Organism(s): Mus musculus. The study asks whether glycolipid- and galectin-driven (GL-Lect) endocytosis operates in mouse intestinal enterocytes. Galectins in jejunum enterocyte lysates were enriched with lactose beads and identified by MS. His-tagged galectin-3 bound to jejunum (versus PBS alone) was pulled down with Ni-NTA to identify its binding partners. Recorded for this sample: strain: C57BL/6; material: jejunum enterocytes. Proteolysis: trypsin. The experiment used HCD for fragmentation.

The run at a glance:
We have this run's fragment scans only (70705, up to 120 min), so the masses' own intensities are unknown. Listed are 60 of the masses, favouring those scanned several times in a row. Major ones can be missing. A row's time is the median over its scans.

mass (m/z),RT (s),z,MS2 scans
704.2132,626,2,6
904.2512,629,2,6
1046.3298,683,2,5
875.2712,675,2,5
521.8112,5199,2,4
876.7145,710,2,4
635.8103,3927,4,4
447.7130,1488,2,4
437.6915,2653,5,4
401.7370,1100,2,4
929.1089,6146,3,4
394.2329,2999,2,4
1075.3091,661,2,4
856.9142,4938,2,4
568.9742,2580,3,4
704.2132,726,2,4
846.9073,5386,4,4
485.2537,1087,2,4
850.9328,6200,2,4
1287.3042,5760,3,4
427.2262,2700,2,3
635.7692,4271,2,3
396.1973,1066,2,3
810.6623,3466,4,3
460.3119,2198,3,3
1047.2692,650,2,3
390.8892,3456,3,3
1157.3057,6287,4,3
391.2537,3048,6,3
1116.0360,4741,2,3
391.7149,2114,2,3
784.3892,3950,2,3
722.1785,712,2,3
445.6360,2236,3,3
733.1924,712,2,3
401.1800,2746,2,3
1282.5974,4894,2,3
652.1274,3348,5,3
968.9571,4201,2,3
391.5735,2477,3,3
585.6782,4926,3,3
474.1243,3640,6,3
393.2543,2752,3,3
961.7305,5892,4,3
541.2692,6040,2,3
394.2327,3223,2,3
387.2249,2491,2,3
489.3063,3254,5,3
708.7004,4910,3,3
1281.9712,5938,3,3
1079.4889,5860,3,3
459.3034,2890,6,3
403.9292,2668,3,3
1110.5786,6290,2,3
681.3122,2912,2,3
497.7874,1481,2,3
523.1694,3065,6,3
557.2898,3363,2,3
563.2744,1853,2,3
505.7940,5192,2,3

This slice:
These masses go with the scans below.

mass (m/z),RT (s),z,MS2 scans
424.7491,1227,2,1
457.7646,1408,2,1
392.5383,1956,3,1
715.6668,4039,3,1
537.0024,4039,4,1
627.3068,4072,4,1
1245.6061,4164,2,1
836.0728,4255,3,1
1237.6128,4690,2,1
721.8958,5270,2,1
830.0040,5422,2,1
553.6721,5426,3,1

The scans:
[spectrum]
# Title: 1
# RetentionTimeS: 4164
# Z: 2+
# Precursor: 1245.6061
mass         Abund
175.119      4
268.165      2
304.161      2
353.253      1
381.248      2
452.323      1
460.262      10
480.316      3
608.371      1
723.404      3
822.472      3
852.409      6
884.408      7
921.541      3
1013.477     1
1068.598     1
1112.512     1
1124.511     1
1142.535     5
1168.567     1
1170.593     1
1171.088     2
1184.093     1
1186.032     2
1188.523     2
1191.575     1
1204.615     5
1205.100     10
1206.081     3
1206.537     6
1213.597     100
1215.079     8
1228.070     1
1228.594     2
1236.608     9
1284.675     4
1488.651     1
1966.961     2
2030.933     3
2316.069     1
Peak labels: 175.119 is y_1 | 268.165 is b_3 | 304.161 is y_2 | 353.253 is a_4 | 381.248 is b_4 | 452.323 is a_5 | 460.262 is y_3 | 480.316 is b_5 | 608.371 is b_6 | 723.404 is b_7 | 822.472 is b_8 | 852.409 is y_14-CH4SO++ | 884.408 is y_14++ | 921.541 is b_9 | 1068.598 is b_10 | 1142.535 is y_9-CH4SO | 1168.567 is y_19++ | 1188.523 is y_9-H2O | 1206.537 is y_9 | 1236.608 is precursor-H2O++ | 1284.675 is b_12 | 1966.961 is b_18-CH4SO | 2030.933 is b_18 | 2316.069 is b_20
Sequence: GPLLVQDVVFTDEM(ox)AHFDRER 0.99

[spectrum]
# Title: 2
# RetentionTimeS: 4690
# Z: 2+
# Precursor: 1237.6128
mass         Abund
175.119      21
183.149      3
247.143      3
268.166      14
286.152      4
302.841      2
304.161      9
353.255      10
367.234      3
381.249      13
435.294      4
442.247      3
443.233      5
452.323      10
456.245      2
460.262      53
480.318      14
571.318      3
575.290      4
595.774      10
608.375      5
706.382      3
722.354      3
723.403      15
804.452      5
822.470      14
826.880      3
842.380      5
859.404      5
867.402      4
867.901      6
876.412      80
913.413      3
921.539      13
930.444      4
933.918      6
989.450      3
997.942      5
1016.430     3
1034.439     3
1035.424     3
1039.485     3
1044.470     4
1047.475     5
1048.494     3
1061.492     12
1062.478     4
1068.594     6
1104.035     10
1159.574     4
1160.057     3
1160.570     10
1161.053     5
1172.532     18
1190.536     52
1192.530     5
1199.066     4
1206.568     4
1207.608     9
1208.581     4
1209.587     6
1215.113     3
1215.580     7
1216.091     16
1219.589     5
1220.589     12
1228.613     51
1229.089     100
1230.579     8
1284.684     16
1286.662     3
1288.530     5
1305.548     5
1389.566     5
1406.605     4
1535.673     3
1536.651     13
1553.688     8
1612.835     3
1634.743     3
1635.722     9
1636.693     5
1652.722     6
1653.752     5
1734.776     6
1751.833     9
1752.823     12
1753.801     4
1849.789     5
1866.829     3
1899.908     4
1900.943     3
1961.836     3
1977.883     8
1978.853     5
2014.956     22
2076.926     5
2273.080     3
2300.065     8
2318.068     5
Against scan 1, the neutral mass is about 15.99 Da lighter. The peaks in common include that scan's b_7, b_8, b_9, b_10, b_12, y_1, y_2 and y_3. Shifted by that mass, divided by the ion's charge: scan 1's b_18 to 2014.956, b_20 to 2300.065, y_9 to 1190.536, y_14++ to 876.412, y_19++ to 1160.570.
Peak labels: 175.119 is y_1 | 247.143 is VF internal | 268.166 is b_3 | 286.152 is y_2-H2O | 304.161 is y_2 | 353.255 is a_4 | 381.249 is b_4 | 442.247 is y_3-H2O | 443.233 is y_3-NH3 | 452.323 is a_5 | 456.245 is LVQD internal | 460.262 is y_3 | 480.318 is b_5 | 575.290 is y_4 | 608.375 is b_6 | 706.382 is b_7-NH3 | 722.354 is y_5 | 723.403 is b_7 | 804.452 is b_8-H2O | 822.470 is b_8 | 826.880 is y_13++ | 842.380 is y_6-NH3 | 859.404 is y_6 | 867.402 is y_14-H2O++ | 867.901 is y_14-NH3++ | 876.412 is y_14++ | 913.413 is y_7-NH3 | 921.539 is b_9 | 930.444 is y_7 | 933.918 is y_15++ | 989.450 is y_16-NH3++ | 997.942 is y_16++ | 1044.470 is y_8-NH3 | 1047.475 is y_17++ | 1061.492 is y_8 | 1068.594 is b_10 | 1104.035 is y_18++ | 1160.570 is y_19++ | 1172.532 is y_9-H2O | 1190.536 is y_9 | 1228.613 is precursor-H2O++ | 1229.089 is precursor-NH3++ | 1284.684 is b_12 | 1288.530 is y_10-NH3 | 1305.548 is y_10 | 1389.566 is y_11-NH3 | 1406.605 is y_11 | 1535.673 is y_12-H2O | 1536.651 is y_12-NH3 | 1553.688 is y_12 | 1634.743 is y_13-H2O | 1635.722 is y_13-NH3 | 1652.722 is y_13 | 1734.776 is y_14-NH3 | 1751.833 is y_14 | 1752.823 is y_14 13C | 1849.789 is y_15-NH3 | 1866.829 is y_15 | 1899.908 is b_17 | 1977.883 is y_16-NH3 | 2014.956 is b_18 | 2076.926 is y_17-NH3 | 2300.065 is b_20
Sequence: GPLLVQDVVFTDEMAHFDRER 0.99

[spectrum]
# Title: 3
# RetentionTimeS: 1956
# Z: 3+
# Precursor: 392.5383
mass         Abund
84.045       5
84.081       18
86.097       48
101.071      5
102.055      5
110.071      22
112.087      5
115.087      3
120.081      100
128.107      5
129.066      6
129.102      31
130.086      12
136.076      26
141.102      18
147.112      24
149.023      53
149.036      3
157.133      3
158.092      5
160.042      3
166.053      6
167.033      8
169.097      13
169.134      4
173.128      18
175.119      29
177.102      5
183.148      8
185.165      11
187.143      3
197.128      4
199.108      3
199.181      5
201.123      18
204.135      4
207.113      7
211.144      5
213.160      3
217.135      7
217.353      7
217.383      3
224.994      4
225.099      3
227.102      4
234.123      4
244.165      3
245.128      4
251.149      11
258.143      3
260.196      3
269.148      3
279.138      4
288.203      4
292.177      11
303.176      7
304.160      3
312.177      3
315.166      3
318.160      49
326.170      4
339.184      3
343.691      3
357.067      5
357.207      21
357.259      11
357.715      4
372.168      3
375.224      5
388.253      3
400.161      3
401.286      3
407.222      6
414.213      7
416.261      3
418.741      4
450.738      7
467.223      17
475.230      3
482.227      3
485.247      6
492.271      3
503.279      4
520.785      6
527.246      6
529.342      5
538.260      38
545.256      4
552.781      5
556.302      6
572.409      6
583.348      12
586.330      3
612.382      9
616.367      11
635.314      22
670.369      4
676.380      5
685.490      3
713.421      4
Peak labels: 84.045 is immonium Q-NH3 | 86.097 is immonium L/I | 101.071 is a_2 | 110.071 is immonium H | 112.087 is immonium R-NH3 | 120.081 is immonium F | 129.066 is b_2 | 158.092 is y_1-NH3 | 175.119 is y_1 | 303.176 is y_2 | 372.168 is FSH internal | 375.224 is y_6-CH4SO++ | 407.222 is y_6++ | 416.261 is y_3 | 418.741 is y_7-CH4SO++ | 450.738 is y_7++ | 520.785 is y_9-CH4SO++ | 529.342 is y_4 | 552.781 is y_9++ | 612.382 is y_5-CH4SO | 676.380 is y_5
Sequence: AGFSHM(ox)LIQR 0.99

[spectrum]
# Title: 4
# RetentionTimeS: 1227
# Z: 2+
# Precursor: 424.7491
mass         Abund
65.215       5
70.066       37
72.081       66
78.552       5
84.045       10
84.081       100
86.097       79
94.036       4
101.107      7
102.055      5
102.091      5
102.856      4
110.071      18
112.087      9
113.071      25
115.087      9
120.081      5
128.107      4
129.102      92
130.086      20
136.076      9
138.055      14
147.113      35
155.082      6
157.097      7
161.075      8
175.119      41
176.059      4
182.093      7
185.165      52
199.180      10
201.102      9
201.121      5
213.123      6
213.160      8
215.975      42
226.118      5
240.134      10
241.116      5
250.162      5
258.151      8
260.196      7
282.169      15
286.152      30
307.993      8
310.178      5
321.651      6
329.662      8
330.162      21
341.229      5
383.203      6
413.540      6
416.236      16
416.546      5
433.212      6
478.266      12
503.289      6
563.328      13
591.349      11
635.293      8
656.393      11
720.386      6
Peak labels: 84.045 is immonium E-H2O | 84.081 is immonium K-NH3 | 86.097 is immonium L/I | 101.107 is a_1 | 102.055 is immonium E | 129.102 is y_1-H2O | 130.086 is y_1-NH3 | 147.113 is y_1 | 213.123 is b_4-NH3++ | 240.134 is b_2-H2O | 241.116 is b_2-NH3 | 260.196 is y_2 | 286.152 is b_5-H2O++ | 416.236 is precursor-NH3++ | 478.266 is y_4 | 591.349 is y_5 | 656.393 is y_6-CH4SO | 720.386 is y_6
Sequence: KEIAM(ox)IK 0.99

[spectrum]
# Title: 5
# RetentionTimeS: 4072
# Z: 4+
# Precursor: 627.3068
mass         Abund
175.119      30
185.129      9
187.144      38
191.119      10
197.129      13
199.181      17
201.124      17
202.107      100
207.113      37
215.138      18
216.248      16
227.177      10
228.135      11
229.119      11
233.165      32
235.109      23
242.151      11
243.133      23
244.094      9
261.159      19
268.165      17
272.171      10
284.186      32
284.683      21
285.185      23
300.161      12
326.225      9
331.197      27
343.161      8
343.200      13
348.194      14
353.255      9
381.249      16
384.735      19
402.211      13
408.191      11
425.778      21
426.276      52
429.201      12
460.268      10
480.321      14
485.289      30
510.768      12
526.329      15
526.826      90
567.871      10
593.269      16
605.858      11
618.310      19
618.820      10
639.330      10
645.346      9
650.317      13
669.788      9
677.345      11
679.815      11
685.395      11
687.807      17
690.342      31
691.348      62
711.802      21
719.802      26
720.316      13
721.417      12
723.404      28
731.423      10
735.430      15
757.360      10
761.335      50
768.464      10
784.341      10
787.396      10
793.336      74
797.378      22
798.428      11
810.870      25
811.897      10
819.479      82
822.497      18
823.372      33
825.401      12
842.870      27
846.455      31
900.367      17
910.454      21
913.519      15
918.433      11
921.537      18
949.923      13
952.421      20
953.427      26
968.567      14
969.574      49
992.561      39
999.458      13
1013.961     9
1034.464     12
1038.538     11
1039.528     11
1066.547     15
Peak labels: 175.119 is y_1 | 268.165 is b_3 | 353.255 is a_4 | 381.249 is b_4 | 429.201 is y_6-H2O++ | 460.268 is y_3 | 480.321 is b_5 | 687.807 is y_11-CH4SO++ | 719.802 is y_11++ | 723.404 is b_7 | 761.335 is y_12-CH4SO++ | 784.341 is y_12-H2O++ | 793.336 is y_12++ | 810.870 is y_13-CH4SO++ | 842.870 is y_13++ | 921.537 is b_9 | 949.923 is y_15++ | 1013.961 is y_16++
Sequence: GPLLVQDVVFTDEM(ox)AH(ox)FDRER 0.35

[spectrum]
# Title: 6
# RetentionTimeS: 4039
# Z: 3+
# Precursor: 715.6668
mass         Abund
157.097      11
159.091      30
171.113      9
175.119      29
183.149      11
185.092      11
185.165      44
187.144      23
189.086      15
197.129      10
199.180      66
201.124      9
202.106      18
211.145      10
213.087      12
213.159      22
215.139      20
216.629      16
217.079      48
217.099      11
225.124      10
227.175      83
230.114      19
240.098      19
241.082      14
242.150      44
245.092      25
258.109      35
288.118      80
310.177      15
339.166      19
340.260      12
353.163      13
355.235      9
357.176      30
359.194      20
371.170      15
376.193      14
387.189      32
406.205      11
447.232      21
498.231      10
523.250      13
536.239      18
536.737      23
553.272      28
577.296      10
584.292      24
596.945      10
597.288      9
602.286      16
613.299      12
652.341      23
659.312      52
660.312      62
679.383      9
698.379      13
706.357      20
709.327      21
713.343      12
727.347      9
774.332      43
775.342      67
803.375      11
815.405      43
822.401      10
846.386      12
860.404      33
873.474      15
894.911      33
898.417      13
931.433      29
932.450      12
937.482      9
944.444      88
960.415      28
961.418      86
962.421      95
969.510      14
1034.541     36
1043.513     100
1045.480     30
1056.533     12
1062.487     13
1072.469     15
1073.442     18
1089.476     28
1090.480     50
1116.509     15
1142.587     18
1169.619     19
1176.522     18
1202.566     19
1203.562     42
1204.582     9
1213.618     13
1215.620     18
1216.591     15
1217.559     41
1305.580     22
Peak labels: 159.091 is immonium W | 230.114 is a_2 | 240.098 is b_2-H2O | 241.082 is b_2-NH3 | 258.109 is b_2 | 310.177 is y_2 | 339.166 is b_3-H2O | 353.163 is PSW-H2O internal | 357.176 is b_3 | 371.170 is PSW internal | 447.232 is y_3 | 523.250 is b_5-H2O | 584.292 is y_4 | 596.945 is y_14+++ | 613.299 is PSWLE internal | 709.327 is b_6-H2O | 713.343 is y_5 | 727.347 is b_6 | 822.401 is b_7-H2O | 846.386 is y_13++ | 860.404 is y_6 | 894.911 is y_14++ | 931.433 is y_7 | 944.444 is y_15++ | 1062.487 is y_8 | 1176.522 is y_9 | 1305.580 is y_10
Sequence: QEVPSWLENMAFEHHYK 0.99
Probable second peptide in the scan: SEAVVEYVFSGSR, 2+, precursor 715.35. Ions: 175.119 is y_1 | 288.118 is b_3 | 387.189 is b_4 | 406.205 is y_4 | 553.272 is y_5 | 652.341 is y_6 | 815.405 is y_7 | 1043.513 is y_9 | 1142.587 is y_10 | 1213.618 is y_11

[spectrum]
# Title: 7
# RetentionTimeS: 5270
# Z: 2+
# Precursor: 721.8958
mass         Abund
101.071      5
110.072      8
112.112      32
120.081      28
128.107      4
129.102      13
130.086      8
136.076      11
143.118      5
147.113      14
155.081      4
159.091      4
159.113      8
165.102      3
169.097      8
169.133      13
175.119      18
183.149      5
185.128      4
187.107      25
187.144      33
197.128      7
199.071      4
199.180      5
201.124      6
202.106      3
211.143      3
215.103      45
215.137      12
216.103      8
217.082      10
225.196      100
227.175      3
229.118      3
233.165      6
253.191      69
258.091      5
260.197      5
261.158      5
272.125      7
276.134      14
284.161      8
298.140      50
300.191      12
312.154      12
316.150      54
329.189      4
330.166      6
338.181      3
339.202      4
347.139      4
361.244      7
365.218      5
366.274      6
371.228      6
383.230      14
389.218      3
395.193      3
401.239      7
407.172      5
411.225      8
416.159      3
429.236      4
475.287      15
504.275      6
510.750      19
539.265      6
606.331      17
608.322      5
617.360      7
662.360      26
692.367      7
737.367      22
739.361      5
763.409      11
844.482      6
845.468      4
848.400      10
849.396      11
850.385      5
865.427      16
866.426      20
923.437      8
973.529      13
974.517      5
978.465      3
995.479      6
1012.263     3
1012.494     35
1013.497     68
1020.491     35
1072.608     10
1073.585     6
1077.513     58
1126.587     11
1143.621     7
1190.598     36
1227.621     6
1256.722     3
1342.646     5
Peak labels: 101.071 is immonium Q | 112.112 is a_1 | 136.076 is immonium Y | 175.119 is y_1 | 225.196 is a_2 | 253.191 is b_2 | 338.181 is y_2 | 366.274 is b_3 | 416.159 is GPC(cam)T internal | 510.750 is y_8++ | 539.265 is y_9++ | 662.360 is y_5 | 763.409 is y_6 | 923.437 is y_7 | 1020.491 is y_8 | 1077.513 is y_9 | 1190.598 is y_10
Sequence: (+26)-LLLGPC(cam)TPVQYR 0.70

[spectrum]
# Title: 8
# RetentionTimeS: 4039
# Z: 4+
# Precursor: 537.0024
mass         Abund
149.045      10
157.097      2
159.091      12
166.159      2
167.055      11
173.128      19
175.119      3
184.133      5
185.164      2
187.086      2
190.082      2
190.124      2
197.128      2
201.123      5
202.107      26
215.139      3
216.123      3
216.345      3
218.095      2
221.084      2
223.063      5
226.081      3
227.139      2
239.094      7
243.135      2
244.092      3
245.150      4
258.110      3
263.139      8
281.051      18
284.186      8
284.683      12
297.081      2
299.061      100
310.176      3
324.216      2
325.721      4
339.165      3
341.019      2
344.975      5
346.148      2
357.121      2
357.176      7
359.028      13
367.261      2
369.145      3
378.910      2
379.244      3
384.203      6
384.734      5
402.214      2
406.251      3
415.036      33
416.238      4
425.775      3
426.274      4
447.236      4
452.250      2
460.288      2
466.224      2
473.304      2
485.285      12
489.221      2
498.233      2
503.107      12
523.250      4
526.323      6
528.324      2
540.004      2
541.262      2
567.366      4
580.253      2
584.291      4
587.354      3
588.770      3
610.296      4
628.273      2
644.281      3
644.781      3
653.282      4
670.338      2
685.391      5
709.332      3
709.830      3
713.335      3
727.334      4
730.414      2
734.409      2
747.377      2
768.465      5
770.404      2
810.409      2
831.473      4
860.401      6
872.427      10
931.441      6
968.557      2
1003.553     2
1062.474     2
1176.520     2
The same neutral mass as scan 6, at another charge and at about the same time. Recurring here: scan 6's y_2, y_3, y_4, y_5, y_6, y_7, y_8 and y_9.
Peak labels: 159.091 is immonium W | 258.110 is b_2 | 310.176 is y_2 | 339.165 is b_3-H2O | 357.176 is b_3 | 447.236 is y_3 | 466.224 is y_7++ | 523.250 is b_5-H2O | 541.262 is b_5 | 580.253 is y_9-NH3++ | 584.291 is y_4 | 588.770 is y_9++ | 644.281 is y_10-H2O++ | 644.781 is y_10-NH3++ | 653.282 is y_10++ | 709.332 is b_6-H2O | 709.830 is y_11++ | 713.335 is y_5 | 727.334 is b_6 | 860.401 is y_6 | 931.441 is y_7 | 1062.474 is y_8 | 1176.520 is y_9
Sequence: QEVPSWLENMAFEHHYK 0.99

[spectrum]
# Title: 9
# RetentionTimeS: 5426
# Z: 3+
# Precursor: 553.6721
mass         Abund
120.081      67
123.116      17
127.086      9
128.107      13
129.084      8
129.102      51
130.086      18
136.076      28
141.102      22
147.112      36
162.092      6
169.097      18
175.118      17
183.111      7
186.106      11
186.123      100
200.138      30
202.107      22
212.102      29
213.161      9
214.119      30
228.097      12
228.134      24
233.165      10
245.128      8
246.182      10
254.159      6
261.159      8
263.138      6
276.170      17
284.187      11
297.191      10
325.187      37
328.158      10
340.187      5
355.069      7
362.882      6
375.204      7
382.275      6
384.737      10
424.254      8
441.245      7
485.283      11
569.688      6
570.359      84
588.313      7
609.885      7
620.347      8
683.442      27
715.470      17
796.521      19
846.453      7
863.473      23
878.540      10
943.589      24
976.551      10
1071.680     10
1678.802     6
Peak labels: 120.081 is immonium F | 129.102 is y_1-H2O | 130.086 is y_1-NH3 | 147.112 is y_1 | 186.123 is a_2 | 200.138 is NI-CO internal | 212.102 is PN internal | 213.161 is IV internal | 214.119 is b_2 | 228.134 is NI internal | 233.165 is IF-CO internal | 246.182 is y_2 | 261.159 is IF internal | 276.170 is FK internal | 325.187 is IPN internal | 328.158 is b_3 | 375.204 is NIF internal | 424.254 is PNIV internal | 441.245 is b_4 | 570.359 is y_5 | 588.313 is b_5 | 609.885 is y_10++ | 683.442 is y_6 | 796.521 is y_7 | 846.453 is b_7-NH3 | 863.473 is b_7 | 943.589 is y_8 | 976.551 is b_8 | 1071.680 is y_9
Sequence: NVNIFKFIIPNIVK 0.99

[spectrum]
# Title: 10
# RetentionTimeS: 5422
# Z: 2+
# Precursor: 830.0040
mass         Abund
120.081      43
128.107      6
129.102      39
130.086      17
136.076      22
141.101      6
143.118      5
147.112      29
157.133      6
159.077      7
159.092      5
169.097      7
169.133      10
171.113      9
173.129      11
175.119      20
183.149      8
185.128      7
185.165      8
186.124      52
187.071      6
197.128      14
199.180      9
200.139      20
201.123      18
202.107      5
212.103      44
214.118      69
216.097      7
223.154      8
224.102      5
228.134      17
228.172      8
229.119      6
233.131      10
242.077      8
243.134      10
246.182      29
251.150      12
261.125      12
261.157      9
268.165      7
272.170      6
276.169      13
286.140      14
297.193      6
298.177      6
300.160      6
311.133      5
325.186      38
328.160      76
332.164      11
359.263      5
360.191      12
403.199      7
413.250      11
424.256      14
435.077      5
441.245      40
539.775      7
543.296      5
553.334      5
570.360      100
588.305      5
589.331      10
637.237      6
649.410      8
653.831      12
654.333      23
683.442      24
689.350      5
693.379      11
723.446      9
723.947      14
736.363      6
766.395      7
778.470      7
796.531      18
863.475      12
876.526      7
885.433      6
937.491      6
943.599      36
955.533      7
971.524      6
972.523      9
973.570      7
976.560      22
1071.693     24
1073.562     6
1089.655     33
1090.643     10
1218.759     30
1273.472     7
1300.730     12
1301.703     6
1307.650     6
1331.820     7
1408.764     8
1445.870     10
Same neutral mass as scan 9, at another charge and at about the same time. Recurring here: that scan's b_8, y_1, y_2, y_5, y_6, y_7, y_8 and y_9.
Peak labels: 120.081 is immonium F | 129.102 is y_1-H2O | 130.086 is y_1-NH3 | 147.112 is y_1 | 186.124 is a_2 | 200.139 is NI-CO internal | 212.103 is PN internal | 214.118 is b_2 | 228.134 is NI internal | 228.172 is y_2-H2O | 246.182 is y_2 | 261.157 is IF internal | 276.169 is FK internal | 311.133 is b_3-NH3 | 325.186 is IPN internal | 328.160 is b_3 | 359.263 is y_3 | 413.250 is a_4 | 424.256 is PNIV internal | 441.245 is b_4 | 553.334 is y_5-NH3 | 570.360 is y_5 | 588.305 is b_5 | 683.442 is y_6 | 723.446 is y_12++ | 723.947 is y_12++ 13C | 796.531 is y_7 | 863.475 is b_7 | 943.599 is y_8 | 976.560 is b_8 | 1071.693 is y_9 | 1089.655 is b_9 | 1218.759 is y_10 | 1300.730 is b_11 | 1331.820 is y_11 | 1445.870 is y_12
Sequence: NVNIFKFIIPNIVK 0.99

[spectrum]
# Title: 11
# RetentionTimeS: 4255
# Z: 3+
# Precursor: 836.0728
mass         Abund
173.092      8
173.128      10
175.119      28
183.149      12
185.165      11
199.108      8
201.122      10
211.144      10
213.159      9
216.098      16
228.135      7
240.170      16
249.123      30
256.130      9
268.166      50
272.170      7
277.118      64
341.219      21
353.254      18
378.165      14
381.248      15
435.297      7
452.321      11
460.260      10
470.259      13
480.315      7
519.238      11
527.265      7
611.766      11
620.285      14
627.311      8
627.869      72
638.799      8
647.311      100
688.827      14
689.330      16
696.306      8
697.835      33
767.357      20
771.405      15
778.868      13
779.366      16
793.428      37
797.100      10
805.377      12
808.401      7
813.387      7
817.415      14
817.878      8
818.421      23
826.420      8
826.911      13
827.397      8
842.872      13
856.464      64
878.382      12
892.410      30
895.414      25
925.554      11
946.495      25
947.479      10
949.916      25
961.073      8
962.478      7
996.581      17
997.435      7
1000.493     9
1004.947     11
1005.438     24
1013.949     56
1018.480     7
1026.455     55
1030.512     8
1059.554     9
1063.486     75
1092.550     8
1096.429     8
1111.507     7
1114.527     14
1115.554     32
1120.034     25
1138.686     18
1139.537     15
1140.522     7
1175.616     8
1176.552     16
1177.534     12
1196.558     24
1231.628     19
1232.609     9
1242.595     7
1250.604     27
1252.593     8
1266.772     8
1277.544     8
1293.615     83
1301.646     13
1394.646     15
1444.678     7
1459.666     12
Relative to scan 2, this peptide measures about 31.99 Da heavier. Recurring here: scan 2's b_3, b_4, b_5, y_1 and y_3. Shifted by that mass, divided by the ion's charge: scan 2's y_13++ to 842.872, y_14++ to 892.410, y_15++ to 949.916, y_16++ to 1013.949, y_17++ to 1063.486.
Peak labels: 175.119 is y_1 | 240.170 is a_3 | 268.166 is b_3 | 341.219 is LVQ internal | 353.254 is a_4 | 381.248 is b_4 | 452.321 is a_5 | 460.260 is y_3 | 480.315 is b_5 | 611.766 is y_9++ | 842.872 is y_13++ | 892.410 is y_14++ | 949.916 is y_15++ | 1004.947 is y_16-H2O++ | 1005.438 is y_16-NH3++ | 1013.949 is y_16++ | 1063.486 is y_17++ | 1111.507 is y_18-NH3++ | 1120.034 is y_18++ | 1176.552 is y_19++
Sequence: GPLLVQDVVFTDEM(diox)AHFDRER 0.85

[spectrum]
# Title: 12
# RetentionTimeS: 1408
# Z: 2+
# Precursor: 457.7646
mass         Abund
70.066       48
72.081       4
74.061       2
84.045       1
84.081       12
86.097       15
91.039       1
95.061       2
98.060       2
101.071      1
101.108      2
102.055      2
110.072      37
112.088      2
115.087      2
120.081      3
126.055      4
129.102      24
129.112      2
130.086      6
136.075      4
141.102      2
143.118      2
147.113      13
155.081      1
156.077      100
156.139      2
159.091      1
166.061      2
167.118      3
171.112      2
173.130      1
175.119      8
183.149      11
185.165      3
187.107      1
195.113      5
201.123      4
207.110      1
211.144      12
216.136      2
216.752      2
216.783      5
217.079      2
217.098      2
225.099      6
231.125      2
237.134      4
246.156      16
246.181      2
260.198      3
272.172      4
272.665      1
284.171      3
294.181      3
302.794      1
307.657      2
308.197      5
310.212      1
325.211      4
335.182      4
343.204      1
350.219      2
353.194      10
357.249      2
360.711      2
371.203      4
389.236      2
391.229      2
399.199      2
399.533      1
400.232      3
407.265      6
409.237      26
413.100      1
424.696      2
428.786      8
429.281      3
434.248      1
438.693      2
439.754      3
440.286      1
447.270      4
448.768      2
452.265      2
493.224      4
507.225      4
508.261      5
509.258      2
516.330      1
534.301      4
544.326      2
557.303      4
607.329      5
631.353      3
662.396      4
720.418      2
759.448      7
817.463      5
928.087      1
Peak labels: 70.066 is immonium P | 72.081 is immonium V | 84.081 is immonium K-NH3 | 86.097 is immonium L/I | 101.108 is immonium K | 110.072 is immonium H | 156.077 is y_1 | 167.118 is a_2 | 183.149 is PL-CO internal | 195.113 is b_2 | 211.144 is PL internal | 216.136 is SK internal | 225.099 is HS internal | 237.134 is VH internal | 272.665 is b_5++ | 284.171 is y_2 | 308.197 is b_3 | 310.212 is PLV internal | 350.219 is LVH internal | 353.194 is y_3-H2O | 360.711 is y_6++ | 371.203 is y_3 | 400.232 is y_7-H2O++ | 407.265 is b_4 | 409.237 is y_7++ | 447.270 is PLVH internal | 508.261 is y_4 | 516.330 is a_5 | 534.301 is PLVHS internal | 544.326 is b_5 | 607.329 is y_5 | 631.353 is b_6 | 662.396 is PLVHSK internal | 720.418 is y_6 | 759.448 is b_7 | 817.463 is y_7
Sequence: PPLVHSKH 0.99

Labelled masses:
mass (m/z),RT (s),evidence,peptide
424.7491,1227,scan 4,KEIAM(ox)IK
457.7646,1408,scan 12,PPLVHSKH
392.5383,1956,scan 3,AGFSHM(ox)LIQR
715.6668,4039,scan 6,QEVPSWLENMAFEHHYK
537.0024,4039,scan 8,QEVPSWLENMAFEHHYK
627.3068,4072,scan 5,GPLLVQDVVFTDEM(ox)AH(ox)FDRER (only a guess)
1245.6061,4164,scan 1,GPLLVQDVVFTDEM(ox)AHFDRER
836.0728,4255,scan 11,GPLLVQDVVFTDEM(diox)AHFDRER
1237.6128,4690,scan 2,GPLLVQDVVFTDEMAHFDRER
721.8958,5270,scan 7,(+26)-LLLGPC(cam)TPVQYR (uncertain)
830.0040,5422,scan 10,NVNIFKFIIPNIVK
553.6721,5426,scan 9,NVNIFKFIIPNIVK